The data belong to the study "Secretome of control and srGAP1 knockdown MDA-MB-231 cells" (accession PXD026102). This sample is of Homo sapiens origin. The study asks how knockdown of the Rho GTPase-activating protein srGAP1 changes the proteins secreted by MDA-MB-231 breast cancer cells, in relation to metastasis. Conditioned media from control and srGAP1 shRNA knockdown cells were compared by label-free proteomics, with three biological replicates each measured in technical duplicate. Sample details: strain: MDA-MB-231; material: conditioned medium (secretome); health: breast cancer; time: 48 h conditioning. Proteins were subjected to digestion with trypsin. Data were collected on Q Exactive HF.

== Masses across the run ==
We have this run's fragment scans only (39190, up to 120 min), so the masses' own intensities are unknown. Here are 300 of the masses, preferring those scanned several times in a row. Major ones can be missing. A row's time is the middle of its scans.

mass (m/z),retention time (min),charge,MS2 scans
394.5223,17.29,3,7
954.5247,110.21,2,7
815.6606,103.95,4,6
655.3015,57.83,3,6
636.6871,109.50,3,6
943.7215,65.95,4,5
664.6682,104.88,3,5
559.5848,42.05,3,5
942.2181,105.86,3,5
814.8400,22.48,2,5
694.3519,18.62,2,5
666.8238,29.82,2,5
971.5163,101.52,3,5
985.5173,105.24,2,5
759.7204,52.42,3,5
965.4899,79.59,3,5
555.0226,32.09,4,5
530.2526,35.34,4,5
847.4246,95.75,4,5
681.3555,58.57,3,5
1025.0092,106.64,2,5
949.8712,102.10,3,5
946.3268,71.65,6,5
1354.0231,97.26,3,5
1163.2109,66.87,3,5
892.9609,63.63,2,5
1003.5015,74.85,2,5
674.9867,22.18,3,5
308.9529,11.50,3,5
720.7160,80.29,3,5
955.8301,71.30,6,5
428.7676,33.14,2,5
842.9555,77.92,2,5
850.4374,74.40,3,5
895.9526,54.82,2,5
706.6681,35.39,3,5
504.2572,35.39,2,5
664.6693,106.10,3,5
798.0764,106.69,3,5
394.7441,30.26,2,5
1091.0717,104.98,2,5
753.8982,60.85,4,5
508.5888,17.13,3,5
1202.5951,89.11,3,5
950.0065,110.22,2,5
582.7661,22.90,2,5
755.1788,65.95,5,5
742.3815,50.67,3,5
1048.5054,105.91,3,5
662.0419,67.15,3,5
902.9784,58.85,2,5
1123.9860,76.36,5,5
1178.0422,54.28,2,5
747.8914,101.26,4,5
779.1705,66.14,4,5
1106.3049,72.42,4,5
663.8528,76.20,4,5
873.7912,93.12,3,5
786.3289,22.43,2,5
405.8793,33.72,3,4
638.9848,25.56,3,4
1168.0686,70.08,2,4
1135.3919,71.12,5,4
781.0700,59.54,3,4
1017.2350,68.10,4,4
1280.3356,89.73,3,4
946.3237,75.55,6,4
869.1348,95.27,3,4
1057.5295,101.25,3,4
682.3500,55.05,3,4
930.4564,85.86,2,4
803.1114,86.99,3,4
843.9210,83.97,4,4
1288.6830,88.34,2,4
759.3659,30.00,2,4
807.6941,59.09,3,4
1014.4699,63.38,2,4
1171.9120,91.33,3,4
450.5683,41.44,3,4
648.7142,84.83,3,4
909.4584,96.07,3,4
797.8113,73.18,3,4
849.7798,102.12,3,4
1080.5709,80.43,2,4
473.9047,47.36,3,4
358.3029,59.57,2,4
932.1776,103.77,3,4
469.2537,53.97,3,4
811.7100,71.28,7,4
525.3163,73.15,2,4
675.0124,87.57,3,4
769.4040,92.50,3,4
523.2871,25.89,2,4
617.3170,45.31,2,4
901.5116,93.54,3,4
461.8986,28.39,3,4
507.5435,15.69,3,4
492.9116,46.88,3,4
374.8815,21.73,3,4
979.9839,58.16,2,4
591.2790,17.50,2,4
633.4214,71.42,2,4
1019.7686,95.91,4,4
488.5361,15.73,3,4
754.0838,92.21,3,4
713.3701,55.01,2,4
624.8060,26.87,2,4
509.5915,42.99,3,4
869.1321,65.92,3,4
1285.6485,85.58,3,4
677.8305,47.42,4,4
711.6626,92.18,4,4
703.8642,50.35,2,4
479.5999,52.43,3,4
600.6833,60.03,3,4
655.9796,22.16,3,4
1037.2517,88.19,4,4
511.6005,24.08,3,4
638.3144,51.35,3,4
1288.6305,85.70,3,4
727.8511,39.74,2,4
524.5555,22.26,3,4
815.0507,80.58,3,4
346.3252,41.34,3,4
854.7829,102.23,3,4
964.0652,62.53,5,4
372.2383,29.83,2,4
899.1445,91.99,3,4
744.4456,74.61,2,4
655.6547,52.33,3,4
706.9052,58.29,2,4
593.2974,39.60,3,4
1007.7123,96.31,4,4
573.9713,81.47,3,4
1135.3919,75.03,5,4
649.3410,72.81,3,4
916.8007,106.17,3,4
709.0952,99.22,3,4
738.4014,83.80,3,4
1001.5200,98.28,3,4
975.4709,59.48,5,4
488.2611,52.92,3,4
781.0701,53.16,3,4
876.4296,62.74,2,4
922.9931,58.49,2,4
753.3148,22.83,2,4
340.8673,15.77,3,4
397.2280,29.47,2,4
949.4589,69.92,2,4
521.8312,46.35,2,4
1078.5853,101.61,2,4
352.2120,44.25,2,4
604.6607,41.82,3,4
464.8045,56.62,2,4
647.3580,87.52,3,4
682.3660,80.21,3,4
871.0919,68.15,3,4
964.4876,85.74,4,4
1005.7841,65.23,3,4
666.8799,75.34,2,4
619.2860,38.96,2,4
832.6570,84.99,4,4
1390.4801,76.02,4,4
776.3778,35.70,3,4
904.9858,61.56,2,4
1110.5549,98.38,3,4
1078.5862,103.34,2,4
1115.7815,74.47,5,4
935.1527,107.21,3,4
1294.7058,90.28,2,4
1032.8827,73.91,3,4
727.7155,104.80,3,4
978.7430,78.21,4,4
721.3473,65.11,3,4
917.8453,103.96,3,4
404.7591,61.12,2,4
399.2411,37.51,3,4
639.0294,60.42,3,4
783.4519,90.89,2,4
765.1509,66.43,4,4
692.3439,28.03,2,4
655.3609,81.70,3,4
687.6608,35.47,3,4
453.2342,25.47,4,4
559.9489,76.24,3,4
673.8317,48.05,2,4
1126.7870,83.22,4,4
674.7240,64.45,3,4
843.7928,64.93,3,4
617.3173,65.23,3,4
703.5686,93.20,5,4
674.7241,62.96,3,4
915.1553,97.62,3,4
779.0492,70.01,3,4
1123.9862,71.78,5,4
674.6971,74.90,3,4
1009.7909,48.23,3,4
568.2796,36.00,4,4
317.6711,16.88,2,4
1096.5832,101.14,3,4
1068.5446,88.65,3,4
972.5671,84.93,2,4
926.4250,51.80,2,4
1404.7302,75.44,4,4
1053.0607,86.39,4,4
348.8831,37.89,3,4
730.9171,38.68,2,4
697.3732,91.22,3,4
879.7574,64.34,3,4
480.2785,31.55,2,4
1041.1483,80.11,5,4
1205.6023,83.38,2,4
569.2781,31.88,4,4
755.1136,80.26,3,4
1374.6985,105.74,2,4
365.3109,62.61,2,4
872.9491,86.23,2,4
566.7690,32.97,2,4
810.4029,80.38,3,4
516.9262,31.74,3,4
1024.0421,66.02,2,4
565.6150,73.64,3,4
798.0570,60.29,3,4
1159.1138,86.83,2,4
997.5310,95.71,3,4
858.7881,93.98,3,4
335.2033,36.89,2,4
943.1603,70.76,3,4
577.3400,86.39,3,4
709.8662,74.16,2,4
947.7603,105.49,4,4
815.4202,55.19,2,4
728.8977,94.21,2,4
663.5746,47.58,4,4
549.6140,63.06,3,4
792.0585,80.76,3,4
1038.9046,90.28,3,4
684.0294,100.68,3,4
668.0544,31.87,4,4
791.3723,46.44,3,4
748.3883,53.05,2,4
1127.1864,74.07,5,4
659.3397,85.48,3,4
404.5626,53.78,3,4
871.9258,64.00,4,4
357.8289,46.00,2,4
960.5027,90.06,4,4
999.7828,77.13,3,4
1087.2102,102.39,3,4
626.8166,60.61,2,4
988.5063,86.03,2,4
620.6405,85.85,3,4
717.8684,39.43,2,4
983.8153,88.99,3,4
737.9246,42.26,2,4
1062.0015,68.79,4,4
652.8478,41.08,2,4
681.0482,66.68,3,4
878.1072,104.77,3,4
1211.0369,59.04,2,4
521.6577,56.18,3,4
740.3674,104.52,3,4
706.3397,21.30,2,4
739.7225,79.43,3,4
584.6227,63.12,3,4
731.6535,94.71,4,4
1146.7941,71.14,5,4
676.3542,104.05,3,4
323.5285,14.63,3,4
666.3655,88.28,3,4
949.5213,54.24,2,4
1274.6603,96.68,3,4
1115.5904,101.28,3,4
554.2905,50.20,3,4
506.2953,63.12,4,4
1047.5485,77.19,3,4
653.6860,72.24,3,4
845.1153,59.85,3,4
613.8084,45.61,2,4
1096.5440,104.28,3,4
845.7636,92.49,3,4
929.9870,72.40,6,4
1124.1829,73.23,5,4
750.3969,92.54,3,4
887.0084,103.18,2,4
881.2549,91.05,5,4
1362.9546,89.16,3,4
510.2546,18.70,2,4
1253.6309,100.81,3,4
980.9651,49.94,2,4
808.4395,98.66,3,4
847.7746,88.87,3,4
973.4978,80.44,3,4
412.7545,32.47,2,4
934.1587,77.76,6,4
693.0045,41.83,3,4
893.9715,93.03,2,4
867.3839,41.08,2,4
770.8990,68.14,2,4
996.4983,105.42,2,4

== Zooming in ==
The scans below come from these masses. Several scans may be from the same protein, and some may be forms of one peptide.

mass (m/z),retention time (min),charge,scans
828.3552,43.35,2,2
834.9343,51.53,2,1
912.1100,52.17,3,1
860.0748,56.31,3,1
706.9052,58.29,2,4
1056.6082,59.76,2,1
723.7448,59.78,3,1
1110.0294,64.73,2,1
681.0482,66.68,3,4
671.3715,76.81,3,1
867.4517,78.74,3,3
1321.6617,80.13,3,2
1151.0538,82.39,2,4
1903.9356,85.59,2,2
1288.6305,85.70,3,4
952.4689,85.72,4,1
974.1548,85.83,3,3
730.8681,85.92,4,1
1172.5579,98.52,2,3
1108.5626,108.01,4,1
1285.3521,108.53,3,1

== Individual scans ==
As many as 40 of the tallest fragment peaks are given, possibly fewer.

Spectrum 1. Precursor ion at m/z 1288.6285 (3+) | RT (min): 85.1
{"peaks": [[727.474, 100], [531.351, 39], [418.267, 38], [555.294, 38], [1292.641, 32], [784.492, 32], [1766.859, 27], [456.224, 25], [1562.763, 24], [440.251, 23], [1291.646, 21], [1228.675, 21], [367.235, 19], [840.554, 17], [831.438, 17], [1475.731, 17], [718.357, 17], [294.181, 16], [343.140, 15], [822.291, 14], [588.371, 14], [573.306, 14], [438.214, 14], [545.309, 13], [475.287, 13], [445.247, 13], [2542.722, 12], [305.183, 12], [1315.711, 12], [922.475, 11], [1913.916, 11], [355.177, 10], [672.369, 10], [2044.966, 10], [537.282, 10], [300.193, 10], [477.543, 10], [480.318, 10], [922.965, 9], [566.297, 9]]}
Possible peptides:
  VSWSLVYLPTIQSC(cam)WNYGFSC(cam)SSDE(cam)LPVLGLTK (confidence 20%)
  VSWSLVYLPTIQSC(cam)WNYGFSC(cam)SSD(cam)ELPVLGLTK (confidence 20%)
The site of the modification is ambiguous.
From: Galectin-3-binding protein (LGALS3BP, Q08380), if the peptide is right
Labelled peaks (top candidate):
SLV internal: 300.193
b3-18: 355.177
PVLG internal: 367.235
y4: 418.267
PTIQ internal: 440.251
PVLGL internal: 480.318
y5: 531.351
a5: 545.309
b5-18: 555.294
b5: 573.306
b6: 672.369
y7: 727.474
y8: 840.554
y11: 1228.675
y12: 1315.711
y13: 1475.731
y14: 1562.763
y16: 1766.859

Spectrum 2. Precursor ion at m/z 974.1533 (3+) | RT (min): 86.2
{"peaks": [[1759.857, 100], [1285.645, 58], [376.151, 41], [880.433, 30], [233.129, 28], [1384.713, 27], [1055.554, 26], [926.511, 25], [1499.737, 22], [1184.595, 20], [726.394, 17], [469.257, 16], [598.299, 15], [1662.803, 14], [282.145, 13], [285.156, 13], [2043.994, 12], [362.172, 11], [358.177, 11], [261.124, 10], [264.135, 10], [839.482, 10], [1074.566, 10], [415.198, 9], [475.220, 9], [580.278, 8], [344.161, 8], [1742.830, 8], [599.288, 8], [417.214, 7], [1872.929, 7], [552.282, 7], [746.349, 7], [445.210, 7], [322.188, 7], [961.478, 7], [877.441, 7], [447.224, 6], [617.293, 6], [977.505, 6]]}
Possible peptides:
  SPPYTAFLGNLPYDVTEESIKEFFR (confidence 99%)
From: Eukaryotic translation initiation factor 4B (EIF4B, P23588)
Labelled peaks:
PY-28 internal: 233.129
PY internal: 261.124
b3-18: 264.135
b3: 282.145
LGN internal: 285.156
y2: 322.188
PYT-18 internal: 344.161
PPY internal: 358.177
PYT internal: 362.172
PYD internal: 376.151
a4: 417.214
b4: 445.210
y3: 469.257
PYDV internal: 475.220
KEFF internal: 552.282
PYTAF internal: 580.278
y4: 598.299
b6-18: 599.288
b6: 617.293
y5: 726.394
b7-18: 746.349
y6: 839.482
b8: 877.441
y14(2+): 880.433
y7: 926.511
y8: 1055.554
y9: 1184.595
y10: 1285.645
y11: 1384.713
y12: 1499.737
y13: 1662.803
y14-17: 1742.830
y14: 1759.857
y15: 1872.929
y17: 2043.994

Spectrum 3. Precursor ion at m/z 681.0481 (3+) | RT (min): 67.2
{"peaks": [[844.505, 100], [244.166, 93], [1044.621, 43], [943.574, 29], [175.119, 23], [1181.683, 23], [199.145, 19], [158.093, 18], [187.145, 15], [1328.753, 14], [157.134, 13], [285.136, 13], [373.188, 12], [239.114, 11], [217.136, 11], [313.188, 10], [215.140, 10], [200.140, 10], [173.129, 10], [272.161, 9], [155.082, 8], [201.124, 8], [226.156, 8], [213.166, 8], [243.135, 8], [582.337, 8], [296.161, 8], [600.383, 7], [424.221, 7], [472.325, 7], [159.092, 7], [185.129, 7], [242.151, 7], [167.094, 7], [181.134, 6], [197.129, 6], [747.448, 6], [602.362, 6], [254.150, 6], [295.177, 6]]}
Possible peptides:
  (cam)-TLQALEFHTVPFQLLAR (confidence 65%)
  TLQALE(cam)FHTVPFQLLAR (confidence 5%)
The site of the modification is ambiguous.
From: Galectin-3-binding protein (LGALS3BP, Q08380), if the peptide is right
Labelled peaks (top candidate):
AL-28 internal: 157.134
y1-17: 158.093
TV-28 internal: 173.129
y1: 175.119
AL internal: 185.129
VP internal: 197.129
TV internal: 201.124
LE-28 internal: 215.140
HT internal: 239.114
LQ internal: 242.151
LE internal: 243.135
a2: 244.166
b2-18: 254.150
b2: 272.161
FH internal: 285.136
LQA internal: 313.188
PFQ internal: 373.188
y4: 472.325
y10-18(2+): 582.337
y5: 600.383
y6: 747.448
y7: 844.505
y8: 943.574
y9: 1044.621
y10: 1181.683
y11: 1328.753

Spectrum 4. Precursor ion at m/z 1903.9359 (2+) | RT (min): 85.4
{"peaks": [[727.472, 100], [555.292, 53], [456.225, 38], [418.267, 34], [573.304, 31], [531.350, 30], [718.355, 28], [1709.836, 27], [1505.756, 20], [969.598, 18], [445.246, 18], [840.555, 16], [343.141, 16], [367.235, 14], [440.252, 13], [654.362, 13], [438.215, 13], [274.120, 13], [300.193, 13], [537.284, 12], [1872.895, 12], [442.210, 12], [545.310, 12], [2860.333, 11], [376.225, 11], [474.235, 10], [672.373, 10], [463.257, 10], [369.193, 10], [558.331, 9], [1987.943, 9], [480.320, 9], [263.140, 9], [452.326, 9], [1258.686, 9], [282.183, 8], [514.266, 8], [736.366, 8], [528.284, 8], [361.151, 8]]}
Possible peptides:
  VSWSLVYLPTIQSC(cam)WNYGFSC(cam)SSDELPVLGLTK (confidence 90%)
From: Galectin-3-binding protein (LGALS3BP, Q08380)
Labelled peaks:
VY internal: 263.140
SW internal: 274.120
SLV-18 internal: 282.183
SLV internal: 300.193
SWS-18 internal: 343.141
SWS internal: 361.151
PVLG internal: 367.235
LVY internal: 376.225
y4: 418.267
PTIQ internal: 440.252
b4-18: 442.210
SLVY internal: 463.257
SWSL internal: 474.235
PVLGL internal: 480.320
y5: 531.350
a5: 545.310
b5-18: 555.292
b5: 573.304
b6-18: 654.362
b6: 672.373
y7: 727.472
y8: 840.555
y9: 969.598
y12: 1258.686
y14: 1505.756
y16: 1709.836
y17: 1872.895

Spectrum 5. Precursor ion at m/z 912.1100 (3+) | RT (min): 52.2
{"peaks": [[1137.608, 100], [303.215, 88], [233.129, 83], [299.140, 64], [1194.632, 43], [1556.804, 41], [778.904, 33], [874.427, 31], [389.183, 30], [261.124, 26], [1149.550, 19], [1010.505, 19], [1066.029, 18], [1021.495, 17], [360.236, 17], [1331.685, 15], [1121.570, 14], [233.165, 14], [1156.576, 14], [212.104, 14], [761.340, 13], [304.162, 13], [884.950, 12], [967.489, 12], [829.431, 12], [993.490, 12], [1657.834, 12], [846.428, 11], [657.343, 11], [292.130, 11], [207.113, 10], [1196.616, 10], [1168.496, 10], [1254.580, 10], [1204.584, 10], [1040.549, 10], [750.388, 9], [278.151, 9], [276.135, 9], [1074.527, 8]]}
Possible peptides:
  YYPYQSFQTPQH(cam)PSFLFQDKR (confidence 40%)
  YYPYQSFQTPQHPSFLFQD(cam)KR (confidence 15%)
  YYPYQSFQTPQHPSFLFQDK(cam)R (confidence 10%)
The site of the modification is ambiguous.
From: Galectin-3-binding protein (LGALS3BP, Q08380), if the peptide is right
Labelled peaks (top candidate):
YP-28 internal: 233.129
YP internal: 261.124
FQ internal: 276.135
YQ internal: 292.130
a2: 299.140
y2: 303.215
PYQ internal: 389.183
y10-18(2+): 657.343
y12(2+): 778.904
y13(2+): 829.431
y14-17(2+): 884.950
y16(2+): 1010.505
b16(2+): 1021.495
y8: 1040.549
y17-17(2+): 1066.029
y17(2+): 1074.527
y9: 1137.608
y19(2+): 1204.584
y10: 1331.685
y12: 1556.804
y13: 1657.834

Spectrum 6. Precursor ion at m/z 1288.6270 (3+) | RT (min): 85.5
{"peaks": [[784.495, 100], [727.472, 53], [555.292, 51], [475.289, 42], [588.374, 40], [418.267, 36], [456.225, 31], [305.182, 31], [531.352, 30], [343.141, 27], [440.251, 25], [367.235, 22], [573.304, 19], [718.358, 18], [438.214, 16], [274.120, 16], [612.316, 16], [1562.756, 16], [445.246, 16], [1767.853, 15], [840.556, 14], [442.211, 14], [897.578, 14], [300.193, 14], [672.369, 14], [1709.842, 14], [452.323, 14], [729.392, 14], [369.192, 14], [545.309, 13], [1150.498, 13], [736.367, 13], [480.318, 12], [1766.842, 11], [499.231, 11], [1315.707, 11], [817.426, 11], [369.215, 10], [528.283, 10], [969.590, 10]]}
Possible peptides:
  VSWSLVYLPTIQSC(cam)WNYGFSC(cam)SSD(cam)ELPVLGLTK (confidence 20%)
  VSWSLVYLPTIQSC(cam)WNYGFSC(cam)SSDELPVLGLTK(cam) (confidence 15%)
The site of the modification is ambiguous.
From: Galectin-3-binding protein (LGALS3BP, Q08380), if the peptide is right
Labelled peaks (top candidate):
SLV internal: 300.193
PVLG internal: 367.235
y4: 418.267
PTIQ internal: 440.251
b4-18: 442.211
PVLGL internal: 480.318
y5: 531.352
a5: 545.309
b5-18: 555.292
b5: 573.304
b6: 672.369
y7: 727.472
b7-18: 817.426
y8: 840.556
y9: 969.590
y12: 1315.707
y14: 1562.756
y15: 1709.842
y16: 1766.842
y16 iso1: 1767.853

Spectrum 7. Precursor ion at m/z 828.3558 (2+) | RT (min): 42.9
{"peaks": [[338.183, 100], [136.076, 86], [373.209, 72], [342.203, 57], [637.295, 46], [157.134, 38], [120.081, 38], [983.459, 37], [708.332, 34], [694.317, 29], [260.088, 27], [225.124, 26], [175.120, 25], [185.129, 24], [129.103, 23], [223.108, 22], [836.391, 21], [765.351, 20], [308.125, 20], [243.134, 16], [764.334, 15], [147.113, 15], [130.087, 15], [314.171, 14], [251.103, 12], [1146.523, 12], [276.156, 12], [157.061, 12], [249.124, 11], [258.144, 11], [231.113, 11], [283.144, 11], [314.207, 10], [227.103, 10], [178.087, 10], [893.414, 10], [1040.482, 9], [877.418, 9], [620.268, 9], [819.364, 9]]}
Possible peptides:
  (cam)-YSSDYFQAPSDYR (confidence 65%)
  YSSD(cam)YFQAPSDYR (confidence 10%)
The site of the modification is ambiguous.
From: Galectin-3-binding protein (LGALS3BP, Q08380), if the peptide is right
Labelled peaks (top candidate):
F immonium: 120.081
Y immonium: 136.076
y1: 175.120
b2: 308.125
y2: 338.183
y5-17: 620.268
y5: 637.295
y6: 708.332
y7-17: 819.364
y7: 836.391
y8: 983.459
y9: 1146.523

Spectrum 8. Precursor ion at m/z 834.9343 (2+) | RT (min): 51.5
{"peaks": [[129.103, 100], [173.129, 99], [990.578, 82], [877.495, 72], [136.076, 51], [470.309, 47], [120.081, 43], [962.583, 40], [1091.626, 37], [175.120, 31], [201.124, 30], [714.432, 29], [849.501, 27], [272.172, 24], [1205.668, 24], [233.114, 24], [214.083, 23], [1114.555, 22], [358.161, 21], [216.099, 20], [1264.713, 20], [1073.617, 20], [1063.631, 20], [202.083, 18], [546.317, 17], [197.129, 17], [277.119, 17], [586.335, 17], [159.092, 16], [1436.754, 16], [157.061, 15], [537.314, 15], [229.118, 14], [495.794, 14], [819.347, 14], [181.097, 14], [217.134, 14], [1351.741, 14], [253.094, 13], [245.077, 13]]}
Possible peptides:
  TVIRPFYLTNSSGVD (confidence 99%)
From: Galectin-3-binding protein (LGALS3BP, Q08380)
Labelled peaks:
F immonium: 120.081
Y immonium: 136.076
a2: 173.129
b2: 201.124
NS internal: 202.083
TN internal: 216.099
y2: 233.114
b4: 470.309
b8(2+): 495.794
b9-18(2+): 537.314
b9(2+): 546.317
b6: 714.432
a7: 849.501
b7: 877.495
a8: 962.583
b8: 990.578
a9: 1063.631
b9-18: 1073.617
b9: 1091.626
b10: 1205.668
b13: 1436.754

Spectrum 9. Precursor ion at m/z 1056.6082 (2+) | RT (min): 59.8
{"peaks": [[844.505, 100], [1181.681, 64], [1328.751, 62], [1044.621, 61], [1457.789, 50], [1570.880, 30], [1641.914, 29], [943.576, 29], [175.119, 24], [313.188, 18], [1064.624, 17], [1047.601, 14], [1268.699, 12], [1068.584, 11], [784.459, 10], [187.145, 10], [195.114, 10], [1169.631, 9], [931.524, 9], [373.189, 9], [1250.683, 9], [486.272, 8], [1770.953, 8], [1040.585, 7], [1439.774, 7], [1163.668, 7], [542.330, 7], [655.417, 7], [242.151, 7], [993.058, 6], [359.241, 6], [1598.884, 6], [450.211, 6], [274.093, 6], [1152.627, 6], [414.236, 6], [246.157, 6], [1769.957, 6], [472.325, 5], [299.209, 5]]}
Possible peptides:
  KTLQALEFHTVPFQLLAR (confidence 99%)
From: Galectin-3-binding protein (LGALS3BP, Q08380)
Labelled peaks:
y1: 175.119
LQ internal: 242.151
y2: 246.157
LQA internal: 313.188
y3: 359.241
PFQ internal: 373.189
TLQA internal: 414.236
y4: 472.325
PFQL internal: 486.272
b5: 542.330
b6: 655.417
b7: 784.459
y7: 844.505
b8: 931.524
y8: 943.576
a9: 1040.585
y9: 1044.621
prec-18(2+): 1047.601
b9: 1068.584
y10-18: 1163.668
b10: 1169.631
y10: 1181.681
b11-18: 1250.683
b11: 1268.699
y11: 1328.751
y12-18: 1439.774
y12: 1457.789
y13: 1570.880
y14: 1641.914
y15: 1769.957
y15 iso1: 1770.953

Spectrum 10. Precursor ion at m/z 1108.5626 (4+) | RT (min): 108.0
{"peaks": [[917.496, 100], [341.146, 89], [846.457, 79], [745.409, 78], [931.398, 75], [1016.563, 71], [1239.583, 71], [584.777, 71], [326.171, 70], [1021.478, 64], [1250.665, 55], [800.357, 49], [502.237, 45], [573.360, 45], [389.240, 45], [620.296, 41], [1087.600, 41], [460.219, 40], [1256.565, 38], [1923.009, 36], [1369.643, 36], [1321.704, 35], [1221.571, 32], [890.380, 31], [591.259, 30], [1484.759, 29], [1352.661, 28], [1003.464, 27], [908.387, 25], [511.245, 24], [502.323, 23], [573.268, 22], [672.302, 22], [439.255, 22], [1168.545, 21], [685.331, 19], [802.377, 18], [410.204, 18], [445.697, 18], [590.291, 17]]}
Possible peptides:
  QLQGYC(cam)ASLFAILLPQDPSFQMPLDLYAYAVATGDALLEK (confidence 90%)
From: Galectin-3-binding protein (LGALS3BP, Q08380)
Labelled peaks:
PLD internal: 326.171
PQD internal: 341.146
y3: 389.240
b4-17: 410.204
PLDL internal: 439.255
PSFQ internal: 460.219
y4: 502.323
b5-17: 573.268
y5: 573.360
b5: 590.291
PSFQM internal: 591.259
PQDPSF internal: 672.302
y7: 745.409
y8: 846.457
b8-18: 890.380
b8: 908.387
y9: 917.496
b9-18: 1003.464
y10: 1016.563
b9: 1021.478
y11: 1087.600
b10: 1168.545
b11-18: 1221.571
b11: 1239.583
y12: 1250.665
y13: 1321.704
b12: 1352.661
y14: 1484.759
y18: 1923.009

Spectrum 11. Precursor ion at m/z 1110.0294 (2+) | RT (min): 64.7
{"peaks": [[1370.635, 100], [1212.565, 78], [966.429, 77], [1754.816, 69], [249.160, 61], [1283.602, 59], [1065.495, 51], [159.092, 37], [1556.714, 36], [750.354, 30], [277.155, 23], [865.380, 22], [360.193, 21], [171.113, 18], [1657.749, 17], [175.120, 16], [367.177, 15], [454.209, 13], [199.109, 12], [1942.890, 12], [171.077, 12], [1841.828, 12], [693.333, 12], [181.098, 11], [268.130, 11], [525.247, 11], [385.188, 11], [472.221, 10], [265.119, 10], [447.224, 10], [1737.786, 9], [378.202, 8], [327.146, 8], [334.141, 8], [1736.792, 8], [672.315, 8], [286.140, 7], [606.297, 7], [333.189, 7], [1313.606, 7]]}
Possible peptides:
  IYTSPTWSAFVTD(cam)SSWSAR (confidence 65%)
From: Galectin-3-binding protein (LGALS3BP, Q08380), if the peptide is right
Labelled peaks:
W immonium: 159.092
PT-28 internal: 171.113
y1: 175.120
PT-18 internal: 181.098
PT internal: 199.109
a2: 249.160
YT internal: 265.119
TSP-18 internal: 268.130
b2: 277.155
TSP internal: 286.140
y3: 333.189
b3-18: 360.193
PTW-18 internal: 367.177
b3: 378.202
PTW internal: 385.188
b4-18: 447.224
SPTW internal: 472.221
y5: 606.297
y6: 693.333
y7: 865.380
y8: 966.429
y9: 1065.495
y10: 1212.565
y11: 1283.602
y12: 1370.635
y13: 1556.714
y14: 1657.749
y15-18: 1736.792
y15-17: 1737.786
y15: 1754.816
y17: 1942.890

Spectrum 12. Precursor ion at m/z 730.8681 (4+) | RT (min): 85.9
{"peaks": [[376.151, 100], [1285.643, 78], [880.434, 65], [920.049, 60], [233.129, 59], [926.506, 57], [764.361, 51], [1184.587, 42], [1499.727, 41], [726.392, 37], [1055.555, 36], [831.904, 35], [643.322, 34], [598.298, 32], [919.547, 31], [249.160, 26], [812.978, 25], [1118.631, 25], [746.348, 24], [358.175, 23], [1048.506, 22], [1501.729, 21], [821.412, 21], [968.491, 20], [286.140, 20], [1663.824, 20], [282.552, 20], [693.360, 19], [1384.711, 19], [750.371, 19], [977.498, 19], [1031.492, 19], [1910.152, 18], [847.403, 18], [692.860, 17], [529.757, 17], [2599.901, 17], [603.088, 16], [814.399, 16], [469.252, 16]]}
The same neutral mass as scan 2, in a different charge state and at about the same time. The peaks in common include that scan's y5, y7, y8, y9, y10, y11, y12 and y14(2+).
Possible peptides:
  SPPYTAFLGNLPYDVTEESIKEFFR (confidence 99%)
From: Eukaryotic translation initiation factor 4B (EIF4B, P23588)
Labelled peaks:
PPY internal: 358.175
PYD internal: 376.151
y3: 469.252
y4: 598.298
y10(2+): 643.322
y11(2+): 692.860
PYTAFL internal: 693.360
y5: 726.392
b7-18: 746.348
y12(2+): 750.371
b7: 764.361
y13(2+): 831.904
y14(2+): 880.434
y7: 926.506
b10-17: 1031.492
b10: 1048.506
y8: 1055.555
y9: 1184.587
y10: 1285.643
y11: 1384.711
y12: 1499.727

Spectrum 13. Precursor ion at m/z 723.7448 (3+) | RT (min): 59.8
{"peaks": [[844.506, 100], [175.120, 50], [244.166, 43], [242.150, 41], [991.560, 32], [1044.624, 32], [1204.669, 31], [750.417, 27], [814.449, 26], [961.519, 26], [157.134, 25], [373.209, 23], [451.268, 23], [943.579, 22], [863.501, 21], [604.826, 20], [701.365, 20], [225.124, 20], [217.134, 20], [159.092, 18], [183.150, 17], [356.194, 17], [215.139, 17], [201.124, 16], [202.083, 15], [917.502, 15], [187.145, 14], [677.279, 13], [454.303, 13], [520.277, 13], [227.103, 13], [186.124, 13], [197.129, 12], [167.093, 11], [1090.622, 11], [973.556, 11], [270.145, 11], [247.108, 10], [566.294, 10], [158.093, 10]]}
Possible peptides:
  K(cam)TLQALEFHTVPFQLLAR (confidence 20%)
  (cam)-KTLQALEFHTVPFQLLAR (confidence 15%)
The site of the modification is ambiguous.
From: Galectin-3-binding protein (LGALS3BP, Q08380), if the peptide is right
Labelled peaks (top candidate):
y1-17: 158.093
y1: 175.120
b2-17: 270.145
b10-18(2+): 604.826
y7: 844.506
y8: 943.579
y9: 1044.624

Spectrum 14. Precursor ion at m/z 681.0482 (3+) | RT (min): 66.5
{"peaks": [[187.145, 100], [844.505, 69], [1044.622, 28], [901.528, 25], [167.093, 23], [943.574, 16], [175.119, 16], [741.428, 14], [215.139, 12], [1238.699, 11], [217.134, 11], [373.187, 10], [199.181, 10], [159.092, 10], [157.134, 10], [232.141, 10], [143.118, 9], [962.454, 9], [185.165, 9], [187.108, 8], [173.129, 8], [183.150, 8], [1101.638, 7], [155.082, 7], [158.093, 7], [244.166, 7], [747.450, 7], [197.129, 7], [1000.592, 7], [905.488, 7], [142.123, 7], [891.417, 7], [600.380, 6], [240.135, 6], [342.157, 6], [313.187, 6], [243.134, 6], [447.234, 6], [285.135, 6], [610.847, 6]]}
Against scan 9, this peptide measures about 71.08 Da lighter. The peaks in common include that scan's y1, y7, y8 and y9.
Possible peptides:
  TLQALEFH(cam)TVPFQLLAR (confidence 70%)
From: Galectin-3-binding protein (LGALS3BP, Q08380), if the peptide is right
Labelled peaks:
y1-17: 158.093
y1: 175.119
a2: 187.145
b2-18: 197.129
b2: 215.139
LE internal: 243.134
LQA internal: 313.187
FH(cam) internal: 342.157
PFQ internal: 373.187
y5: 600.380
y10-18(2+): 610.847
y6: 747.450
y7: 844.505
y15-17(2+): 905.488
y8: 943.574
y9: 1044.622
y10: 1238.699

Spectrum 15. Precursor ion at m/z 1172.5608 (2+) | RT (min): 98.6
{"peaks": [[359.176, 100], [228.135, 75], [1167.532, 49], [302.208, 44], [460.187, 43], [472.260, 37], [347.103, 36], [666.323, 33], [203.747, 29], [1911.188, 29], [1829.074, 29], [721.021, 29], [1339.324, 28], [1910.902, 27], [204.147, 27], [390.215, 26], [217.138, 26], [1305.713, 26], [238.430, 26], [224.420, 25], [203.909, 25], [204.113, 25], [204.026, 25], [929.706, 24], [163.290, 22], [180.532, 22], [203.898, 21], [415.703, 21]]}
Possible peptides:
  (carb)-ALMLC(cam)EGLFVADVTDFEGWK (confidence 40%)
From: Galectin-3-binding protein (LGALS3BP, Q08380), if the peptide is right
Labelled peaks:
b2: 228.135
C(cam)EG internal: 347.103
b3: 359.176
y3: 390.215
LC(cam)EG internal: 460.187
b4: 472.260
y5: 666.323
y10: 1167.532

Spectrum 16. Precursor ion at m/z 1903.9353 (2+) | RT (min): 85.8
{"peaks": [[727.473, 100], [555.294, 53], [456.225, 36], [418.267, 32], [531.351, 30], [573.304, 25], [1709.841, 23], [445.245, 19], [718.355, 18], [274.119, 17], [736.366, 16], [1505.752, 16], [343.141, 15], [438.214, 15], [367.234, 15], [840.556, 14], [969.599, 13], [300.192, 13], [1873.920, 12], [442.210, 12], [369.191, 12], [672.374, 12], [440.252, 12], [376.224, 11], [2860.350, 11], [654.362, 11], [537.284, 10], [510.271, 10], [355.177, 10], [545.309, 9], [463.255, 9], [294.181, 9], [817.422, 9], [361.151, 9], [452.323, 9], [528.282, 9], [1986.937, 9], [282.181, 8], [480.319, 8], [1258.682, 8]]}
Same precursor as scan 4 and at about the same time. The peaks in common include scan 4's y4, y5, y7, y8, y9, y12, y14 and y16.
Possible peptides:
  VSWSLVYLPTIQSC(cam)WNYGFSC(cam)SSDELPVLGLTK (confidence 90%)
From: Galectin-3-binding protein (LGALS3BP, Q08380)
Labelled peaks:
SW internal: 274.119
SLV-18 internal: 282.181
SLV internal: 300.192
SWS-18 internal: 343.141
b3-18: 355.177
SWS internal: 361.151
PVLG internal: 367.234
LVY internal: 376.224
y4: 418.267
PTIQ internal: 440.252
b4-18: 442.210
SLVY internal: 463.255
PVLGL internal: 480.319
y5: 531.351
a5: 545.309
b5-18: 555.294
b5: 573.304
b6-18: 654.362
b6: 672.374
y7: 727.473
b7-18: 817.422
y8: 840.556
y9: 969.599
y12: 1258.682
y14: 1505.752
y16: 1709.841
y18: 1986.937

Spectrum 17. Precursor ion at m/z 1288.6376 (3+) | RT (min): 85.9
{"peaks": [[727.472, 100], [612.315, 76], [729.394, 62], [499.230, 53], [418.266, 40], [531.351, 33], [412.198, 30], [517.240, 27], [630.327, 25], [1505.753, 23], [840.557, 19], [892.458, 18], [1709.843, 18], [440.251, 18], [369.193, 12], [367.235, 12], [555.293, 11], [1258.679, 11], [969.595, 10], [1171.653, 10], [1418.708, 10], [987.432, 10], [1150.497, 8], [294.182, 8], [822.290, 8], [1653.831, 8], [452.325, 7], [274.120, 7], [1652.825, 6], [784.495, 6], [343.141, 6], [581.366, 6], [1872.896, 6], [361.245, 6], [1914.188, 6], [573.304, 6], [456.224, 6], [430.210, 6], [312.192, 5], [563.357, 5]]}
Against scan 4, this peptide measures about 57.03 Da heavier. Recurring here: that scan's y5, y7, y8, y9, y12, y14, y16 and y17. Moved by the same mass: that scan's b5 to 630.327, b6 to 729.394.
Possible peptides:
  (cam)-VSWSLVYLPTIQSC(cam)WNYGFSC(cam)SSDELPVLGLTK (confidence 75%)
From: Galectin-3-binding protein (LGALS3BP, Q08380), if the peptide is right
Labelled peaks:
SW internal: 274.120
LPT-18 internal: 294.182
LPT internal: 312.192
y3: 361.245
PVLG internal: 367.235
b3-18: 412.198
y4: 418.266
b3: 430.210
PTIQ internal: 440.251
b4-18: 499.230
b4: 517.240
y5: 531.351
PVLGLT internal: 581.366
b5-18: 612.315
b5: 630.327
y7: 727.472
b6: 729.394
y8: 840.557
b7: 892.458
y9: 969.595
y11: 1171.653
y12: 1258.679
y13: 1418.708
y14: 1505.753
y15: 1652.825
y15 iso1: 1653.831
y16: 1709.843
y17: 1872.896

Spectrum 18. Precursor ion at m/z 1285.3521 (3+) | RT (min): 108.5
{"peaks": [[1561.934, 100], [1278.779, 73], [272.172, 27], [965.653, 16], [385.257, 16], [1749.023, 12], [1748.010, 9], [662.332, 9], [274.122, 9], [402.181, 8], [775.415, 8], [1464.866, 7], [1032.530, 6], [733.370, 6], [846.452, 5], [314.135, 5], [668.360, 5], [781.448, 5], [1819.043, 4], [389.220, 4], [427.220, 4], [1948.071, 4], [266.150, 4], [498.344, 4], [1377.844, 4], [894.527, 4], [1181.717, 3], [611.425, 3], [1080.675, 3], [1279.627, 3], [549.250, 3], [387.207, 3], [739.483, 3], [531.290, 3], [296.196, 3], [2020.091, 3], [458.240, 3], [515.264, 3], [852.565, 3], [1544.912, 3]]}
Possible peptides:
  LC(cam)LQFLAWNFEALTQAEAWPSVPTDLLQLLLPR (confidence 99%)
From: Galectin-3-binding protein (LGALS3BP, Q08380)
Labelled peaks:
y2: 272.172
b2: 274.122
PTD internal: 314.135
y3: 385.257
b3: 387.207
LQF internal: 389.220
C(cam)LQ internal: 402.181
PTDL internal: 427.220
y4: 498.344
b4: 515.264
C(cam)LQF internal: 549.250
y5: 611.425
b5: 662.332
PTDLLQ internal: 668.360
y6: 739.483
b6: 775.415
b7: 846.452
y7: 852.565
y8: 965.653
b8: 1032.530
y9: 1080.675
y10: 1181.717
y11: 1278.779
y12: 1377.844
y13: 1464.866
y14-17: 1544.912
y14: 1561.934
y15: 1748.010
y15 iso1: 1749.023
y16: 1819.043
y17: 1948.071

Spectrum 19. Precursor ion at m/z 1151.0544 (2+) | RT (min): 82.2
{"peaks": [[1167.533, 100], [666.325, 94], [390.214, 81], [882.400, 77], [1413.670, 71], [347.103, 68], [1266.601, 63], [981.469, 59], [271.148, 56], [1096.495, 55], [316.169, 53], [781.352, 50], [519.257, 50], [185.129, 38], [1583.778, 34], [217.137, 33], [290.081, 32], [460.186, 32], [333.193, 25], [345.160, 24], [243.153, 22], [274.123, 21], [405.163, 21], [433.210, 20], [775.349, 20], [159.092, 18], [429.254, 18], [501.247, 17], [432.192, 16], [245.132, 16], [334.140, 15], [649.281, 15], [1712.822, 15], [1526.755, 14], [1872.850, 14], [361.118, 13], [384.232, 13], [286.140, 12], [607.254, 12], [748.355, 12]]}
Possible peptides:
  ALMLC(cam)EGLFVADVTDFEGWK (confidence 99%)
From: Galectin-3-binding protein (LGALS3BP, Q08380)
Labelled peaks:
W immonium: 159.092
b2: 185.129
LM-28 internal: 217.137
LM internal: 245.132
LC(cam) internal: 274.123
VAD internal: 286.140
C(cam)E internal: 290.081
b3: 316.169
y2: 333.193
FEG internal: 334.140
C(cam)EG internal: 347.103
y3: 390.214
MLC(cam) internal: 405.163
b4: 429.254
FVAD internal: 433.210
LC(cam)EG internal: 460.186
y4-18: 501.247
y4: 519.257
y5: 666.325
b7: 775.349
y6: 781.352
y7: 882.400
y8: 981.469
y9: 1096.495
y10: 1167.533
y11: 1266.601
y12: 1413.670
y13: 1526.755
y14: 1583.778
y15: 1712.822
y16: 1872.850

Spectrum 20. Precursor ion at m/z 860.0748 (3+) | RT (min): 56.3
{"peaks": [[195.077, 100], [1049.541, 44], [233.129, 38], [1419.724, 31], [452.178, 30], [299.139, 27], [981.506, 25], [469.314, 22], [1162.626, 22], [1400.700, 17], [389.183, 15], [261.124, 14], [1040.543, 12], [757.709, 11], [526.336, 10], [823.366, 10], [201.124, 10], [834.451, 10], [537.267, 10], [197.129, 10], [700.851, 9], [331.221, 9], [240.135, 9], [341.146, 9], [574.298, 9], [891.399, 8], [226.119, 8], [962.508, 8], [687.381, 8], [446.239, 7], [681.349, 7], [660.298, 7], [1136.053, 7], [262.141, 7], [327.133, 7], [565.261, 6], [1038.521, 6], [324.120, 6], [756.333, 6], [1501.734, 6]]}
Possible peptides:
  YYPYQSFQTPQH(cam)PSFLFQDK (confidence 40%)
From: Galectin-3-binding protein (LGALS3BP, Q08380), if the peptide is right
Labelled peaks:
y2: 262.141
a2: 299.139
b2: 327.133
y4: 537.267
y11(2+): 700.851
b14(2+): 891.399
y8: 981.506
y11: 1400.700
y12: 1501.734

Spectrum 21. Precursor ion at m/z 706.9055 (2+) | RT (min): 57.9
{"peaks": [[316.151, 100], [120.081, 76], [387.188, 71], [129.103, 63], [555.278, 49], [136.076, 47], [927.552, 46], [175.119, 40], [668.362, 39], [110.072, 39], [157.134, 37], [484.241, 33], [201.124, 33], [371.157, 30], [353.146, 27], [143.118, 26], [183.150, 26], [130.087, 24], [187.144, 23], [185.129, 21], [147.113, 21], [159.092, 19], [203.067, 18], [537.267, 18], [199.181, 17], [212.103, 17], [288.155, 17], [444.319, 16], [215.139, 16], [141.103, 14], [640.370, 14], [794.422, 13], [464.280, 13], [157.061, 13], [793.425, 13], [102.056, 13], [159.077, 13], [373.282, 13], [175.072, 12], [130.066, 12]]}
Possible peptides:
  SDLAVPSE(cam)LALLK (confidence 70%)
From: Galectin-3-binding protein (LGALS3BP, Q08380), if the peptide is right
Labelled peaks:
y1-18: 129.103
y1-17: 130.087
y1: 147.113
a2: 175.072
b2: 203.067
a3: 288.155
b3: 316.151
PSE(cam)-18 internal: 353.146
PSE(cam) internal: 371.157
y3: 373.282
b4: 387.188
y4: 444.319
y8(2+): 464.280
PSE(cam)L internal: 484.241
PSE(cam)LA internal: 555.278
PSE(cam)LAL internal: 668.362
y8: 927.552

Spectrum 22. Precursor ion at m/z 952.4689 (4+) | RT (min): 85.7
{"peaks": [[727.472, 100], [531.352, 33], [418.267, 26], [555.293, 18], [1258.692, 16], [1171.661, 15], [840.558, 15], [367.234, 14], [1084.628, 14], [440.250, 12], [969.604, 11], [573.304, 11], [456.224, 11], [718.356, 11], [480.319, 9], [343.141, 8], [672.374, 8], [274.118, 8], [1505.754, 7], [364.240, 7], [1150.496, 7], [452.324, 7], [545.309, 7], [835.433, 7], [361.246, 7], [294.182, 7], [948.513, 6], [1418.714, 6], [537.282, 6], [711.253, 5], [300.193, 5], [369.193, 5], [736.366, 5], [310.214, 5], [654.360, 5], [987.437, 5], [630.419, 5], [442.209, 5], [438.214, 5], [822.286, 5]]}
Same neutral mass as scan 16, in a different charge state and at about the same time. Shared peaks include scan 16's b6, y4, y5, y7, y8, y9, y12 and y14.
Possible peptides:
  VSWSLVYLPTIQSC(cam)WNYGFSC(cam)SSDELPVLGLTK (confidence 99%)
From: Galectin-3-binding protein (LGALS3BP, Q08380)
Labelled peaks:
SW internal: 274.118
SLV internal: 300.193
LPV internal: 310.214
y3: 361.246
y7(2+): 364.240
PVLG internal: 367.234
y4: 418.267
PTIQ internal: 440.250
b4-18: 442.209
PVLGL internal: 480.319
y5: 531.352
a5: 545.309
b5-18: 555.293
b5: 573.304
y6: 630.419
b6-18: 654.360
b6: 672.374
y7: 727.472
b7: 835.433
y8: 840.558
b8: 948.513
y9: 969.604
y10: 1084.628
y11: 1171.661
y12: 1258.692
y13: 1418.714
y14: 1505.754

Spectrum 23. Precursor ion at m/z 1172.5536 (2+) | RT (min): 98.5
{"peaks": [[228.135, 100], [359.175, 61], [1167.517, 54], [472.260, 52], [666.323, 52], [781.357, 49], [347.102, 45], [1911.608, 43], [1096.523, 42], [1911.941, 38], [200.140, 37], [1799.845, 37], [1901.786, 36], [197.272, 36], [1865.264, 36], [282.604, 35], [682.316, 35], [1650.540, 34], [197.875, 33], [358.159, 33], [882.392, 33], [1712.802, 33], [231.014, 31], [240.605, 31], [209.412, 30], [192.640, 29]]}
Possible peptides:
  (carb)-ALMLC(cam)EGLFVADVTDFEGWK (confidence 40%)
From: Galectin-3-binding protein (LGALS3BP, Q08380), if the peptide is right
Labelled peaks:
a2: 200.140
b2: 228.135
C(cam)EG internal: 347.102
b3: 359.175
b4: 472.260
y5: 666.323
y6: 781.357
y7: 882.392
y10: 1167.517
y15: 1712.802

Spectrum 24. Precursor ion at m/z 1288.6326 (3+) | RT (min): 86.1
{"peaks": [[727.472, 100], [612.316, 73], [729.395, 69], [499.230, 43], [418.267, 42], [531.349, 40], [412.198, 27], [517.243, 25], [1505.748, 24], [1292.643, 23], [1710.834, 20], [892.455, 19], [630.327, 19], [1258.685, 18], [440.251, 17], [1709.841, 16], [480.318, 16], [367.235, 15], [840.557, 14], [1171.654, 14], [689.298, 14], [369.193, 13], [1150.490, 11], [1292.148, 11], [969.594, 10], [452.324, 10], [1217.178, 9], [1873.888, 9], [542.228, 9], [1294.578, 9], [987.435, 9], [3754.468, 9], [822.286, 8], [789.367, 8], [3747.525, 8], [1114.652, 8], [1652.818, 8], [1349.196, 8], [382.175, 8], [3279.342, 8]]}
Possible peptides:
  (cam)-VSWSLVYLPTIQSC(cam)WNYGFSC(cam)SSDELPVLGLTK (confidence 40%)
From: Galectin-3-binding protein (LGALS3BP, Q08380), if the peptide is right
Labelled peaks:
PVLG internal: 367.235
b3-18: 412.198
y4: 418.267
PTIQ internal: 440.251
PVLGL internal: 480.318
b4-18: 499.230
b4: 517.243
y5: 531.349
b5-18: 612.316
b5: 630.327
y7: 727.472
b6: 729.395
y8: 840.557
b7: 892.455
y9: 969.594
y11: 1171.654
y12: 1258.685
y14: 1505.748
y15: 1652.818
y16: 1709.841
y16 iso1: 1710.834

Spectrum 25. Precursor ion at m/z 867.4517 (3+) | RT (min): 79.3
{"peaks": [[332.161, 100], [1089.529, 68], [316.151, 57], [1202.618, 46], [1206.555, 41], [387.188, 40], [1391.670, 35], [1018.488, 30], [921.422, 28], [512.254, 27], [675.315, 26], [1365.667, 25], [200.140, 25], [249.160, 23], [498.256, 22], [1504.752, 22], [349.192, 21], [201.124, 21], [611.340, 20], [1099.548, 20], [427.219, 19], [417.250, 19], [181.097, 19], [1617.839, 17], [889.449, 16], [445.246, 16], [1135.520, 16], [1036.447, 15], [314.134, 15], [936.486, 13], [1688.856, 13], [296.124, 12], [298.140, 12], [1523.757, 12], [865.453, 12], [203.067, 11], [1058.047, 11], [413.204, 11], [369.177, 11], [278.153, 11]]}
Possible peptides:
  SDLAVPSELALLK(cam)AVDTWSWGER (confidence 90%)
From: Galectin-3-binding protein (LGALS3BP, Q08380)
Labelled peaks:
y3(2+): 181.097
b2: 203.067
PSE-18 internal: 296.124
b3-18: 298.140
PSE internal: 314.134
b3: 316.151
b4-18: 369.177
b4: 387.188
VPSE internal: 413.204
PSEL internal: 427.219
PSELA internal: 498.256
PSELAL internal: 611.340
y7: 921.422
y8: 1036.447
y18(2+): 1058.047
y9: 1135.520
y10: 1206.555
y11: 1391.670
y12: 1504.752
y13: 1617.839

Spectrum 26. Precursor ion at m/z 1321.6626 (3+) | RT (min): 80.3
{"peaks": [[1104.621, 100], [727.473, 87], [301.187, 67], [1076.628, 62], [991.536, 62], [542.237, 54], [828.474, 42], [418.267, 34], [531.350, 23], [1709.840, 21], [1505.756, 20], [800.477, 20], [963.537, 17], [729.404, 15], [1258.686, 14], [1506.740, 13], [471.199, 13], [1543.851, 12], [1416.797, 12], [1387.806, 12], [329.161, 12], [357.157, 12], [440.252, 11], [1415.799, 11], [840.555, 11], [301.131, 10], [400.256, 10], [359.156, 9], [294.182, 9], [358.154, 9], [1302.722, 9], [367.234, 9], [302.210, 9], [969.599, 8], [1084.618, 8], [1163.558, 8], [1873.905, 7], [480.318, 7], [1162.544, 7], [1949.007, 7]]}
Against scan 4, this peptide measures about 156.11 Da heavier. The peaks in common include scan 4's y4, y5, y7, y8, y9, y12, y14 and y16. Shifted by that mass: scan 4's b5 to 729.404 (b6 here), b6 to 828.474 (b7 here).
Possible peptides:
  RVSWSLVYLPTIQSC(cam)WNYGFSC(cam)SSDELPVLGLTK (confidence 90%)
From: Galectin-3-binding protein (LGALS3BP, Q08380)
Labelled peaks:
WN internal: 301.131
PVLG internal: 367.234
y4-18: 400.256
y4: 418.267
PTIQ internal: 440.252
PVLGL internal: 480.318
y5: 531.350
y7: 727.473
b6: 729.404
a7: 800.477
b7: 828.474
y8: 840.555
a8: 963.537
y9: 969.599
b8: 991.536
a9: 1076.628
y10: 1084.618
b9: 1104.621
y12: 1258.686
b11: 1302.722
a12: 1387.806
b12: 1415.799
b12 iso1: 1416.797
y14: 1505.756
b13: 1543.851
y16: 1709.840

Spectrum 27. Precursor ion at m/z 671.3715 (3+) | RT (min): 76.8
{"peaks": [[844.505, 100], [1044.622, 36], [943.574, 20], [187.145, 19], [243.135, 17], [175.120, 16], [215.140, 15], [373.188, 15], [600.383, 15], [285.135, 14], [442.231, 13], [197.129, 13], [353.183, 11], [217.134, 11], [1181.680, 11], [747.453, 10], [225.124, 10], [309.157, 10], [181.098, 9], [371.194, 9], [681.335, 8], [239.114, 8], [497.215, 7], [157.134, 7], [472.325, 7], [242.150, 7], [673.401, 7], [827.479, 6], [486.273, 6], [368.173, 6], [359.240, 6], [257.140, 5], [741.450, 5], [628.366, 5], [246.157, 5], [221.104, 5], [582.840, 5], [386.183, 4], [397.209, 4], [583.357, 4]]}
Relative to scan 9, the neutral mass is about 100.11 Da lighter. Shared peaks include scan 9's y1, y2, y3, y4, y7, y8, y9 and y10. Shifted by that mass: scan 9's b5 to 442.231 (b4 here).
Possible peptides:
  (fo)-TLQALEFHTVPFQLLAR (confidence 85%)
From: Galectin-3-binding protein (LGALS3BP, Q08380)
Labelled peaks:
y1: 175.120
VP internal: 197.129
a2: 215.140
HT-18 internal: 221.104
b2-18: 225.124
HT internal: 239.114
LQ internal: 242.150
b2: 243.135
y2: 246.157
FH-28 internal: 257.140
FH internal: 285.135
b3-18: 353.183
y3: 359.240
FHT-18 internal: 368.173
b3: 371.194
PFQ internal: 373.188
FHT internal: 386.183
b4: 442.231
y4: 472.325
PFQL internal: 486.273
y5-17: 583.357
y5: 600.383
y6: 747.453
y7-17: 827.479
y7: 844.505
y8: 943.574
y9: 1044.622
y10: 1181.680

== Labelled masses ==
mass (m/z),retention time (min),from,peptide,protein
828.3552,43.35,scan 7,(cam)-YSSDYFQAPSDYR (uncertain),"LGALS3BP, if the peptide is right"
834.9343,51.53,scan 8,TVIRPFYLTNSSGVD,LGALS3BP
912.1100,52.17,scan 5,YYPYQSFQTPQH(cam)PSFLFQDKR (only a guess),"LGALS3BP, if the peptide is right"
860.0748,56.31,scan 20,YYPYQSFQTPQH(cam)PSFLFQDK (only a guess),"LGALS3BP, if the peptide is right"
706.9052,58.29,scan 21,SDLAVPSE(cam)LALLK (uncertain),"LGALS3BP, if the peptide is right"
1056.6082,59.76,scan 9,KTLQALEFHTVPFQLLAR,LGALS3BP
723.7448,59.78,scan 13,K(cam)TLQALEFHTVPFQLLAR (only a guess),"LGALS3BP, if the peptide is right"
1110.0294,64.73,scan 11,IYTSPTWSAFVTD(cam)SSWSAR (uncertain),"LGALS3BP, if the peptide is right"
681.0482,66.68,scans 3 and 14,TLQALEFH(cam)TVPFQLLAR (uncertain),"LGALS3BP, if the peptide is right"
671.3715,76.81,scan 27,(fo)-TLQALEFHTVPFQLLAR,LGALS3BP
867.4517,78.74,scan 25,SDLAVPSELALLK(cam)AVDTWSWGER,LGALS3BP
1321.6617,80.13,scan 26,RVSWSLVYLPTIQSC(cam)WNYGFSC(cam)SSDELPVLGLTK,LGALS3BP
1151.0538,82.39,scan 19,ALMLC(cam)EGLFVADVTDFEGWK,LGALS3BP
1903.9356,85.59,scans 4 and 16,VSWSLVYLPTIQSC(cam)WNYGFSC(cam)SSDELPVLGLTK,LGALS3BP
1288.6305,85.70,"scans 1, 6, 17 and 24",(cam)-VSWSLVYLPTIQSC(cam)WNYGFSC(cam)SSDELPVLGLTK (uncertain),"LGALS3BP, if the peptide is right"
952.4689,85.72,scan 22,VSWSLVYLPTIQSC(cam)WNYGFSC(cam)SSDELPVLGLTK,LGALS3BP
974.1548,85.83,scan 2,SPPYTAFLGNLPYDVTEESIKEFFR,EIF4B
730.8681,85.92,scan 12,SPPYTAFLGNLPYDVTEESIKEFFR,EIF4B
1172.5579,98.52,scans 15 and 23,(carb)-ALMLC(cam)EGLFVADVTDFEGWK (only a guess),"LGALS3BP, if the peptide is right"
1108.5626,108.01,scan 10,QLQGYC(cam)ASLFAILLPQDPSFQMPLDLYAYAVATGDALLEK,LGALS3BP
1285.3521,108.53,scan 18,LC(cam)LQFLAWNFEALTQAEAWPSVPTDLLQLLLPR,LGALS3BP

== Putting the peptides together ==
- Scans 4, 8, 9, 10, 16, 18, 19, 22, 25, 26 and 27: 9 peptides of Galectin-3-binding protein (LGALS3BP, Q08380). These scans cover residues 238-333, 376-393, 475-508, 522-541 and 571-585 of its 585 residues. Scans 1, 3, 5, 6, 7, 11, 13, 14, 15, 17, 20, 21, 23 and 24 may belong here too.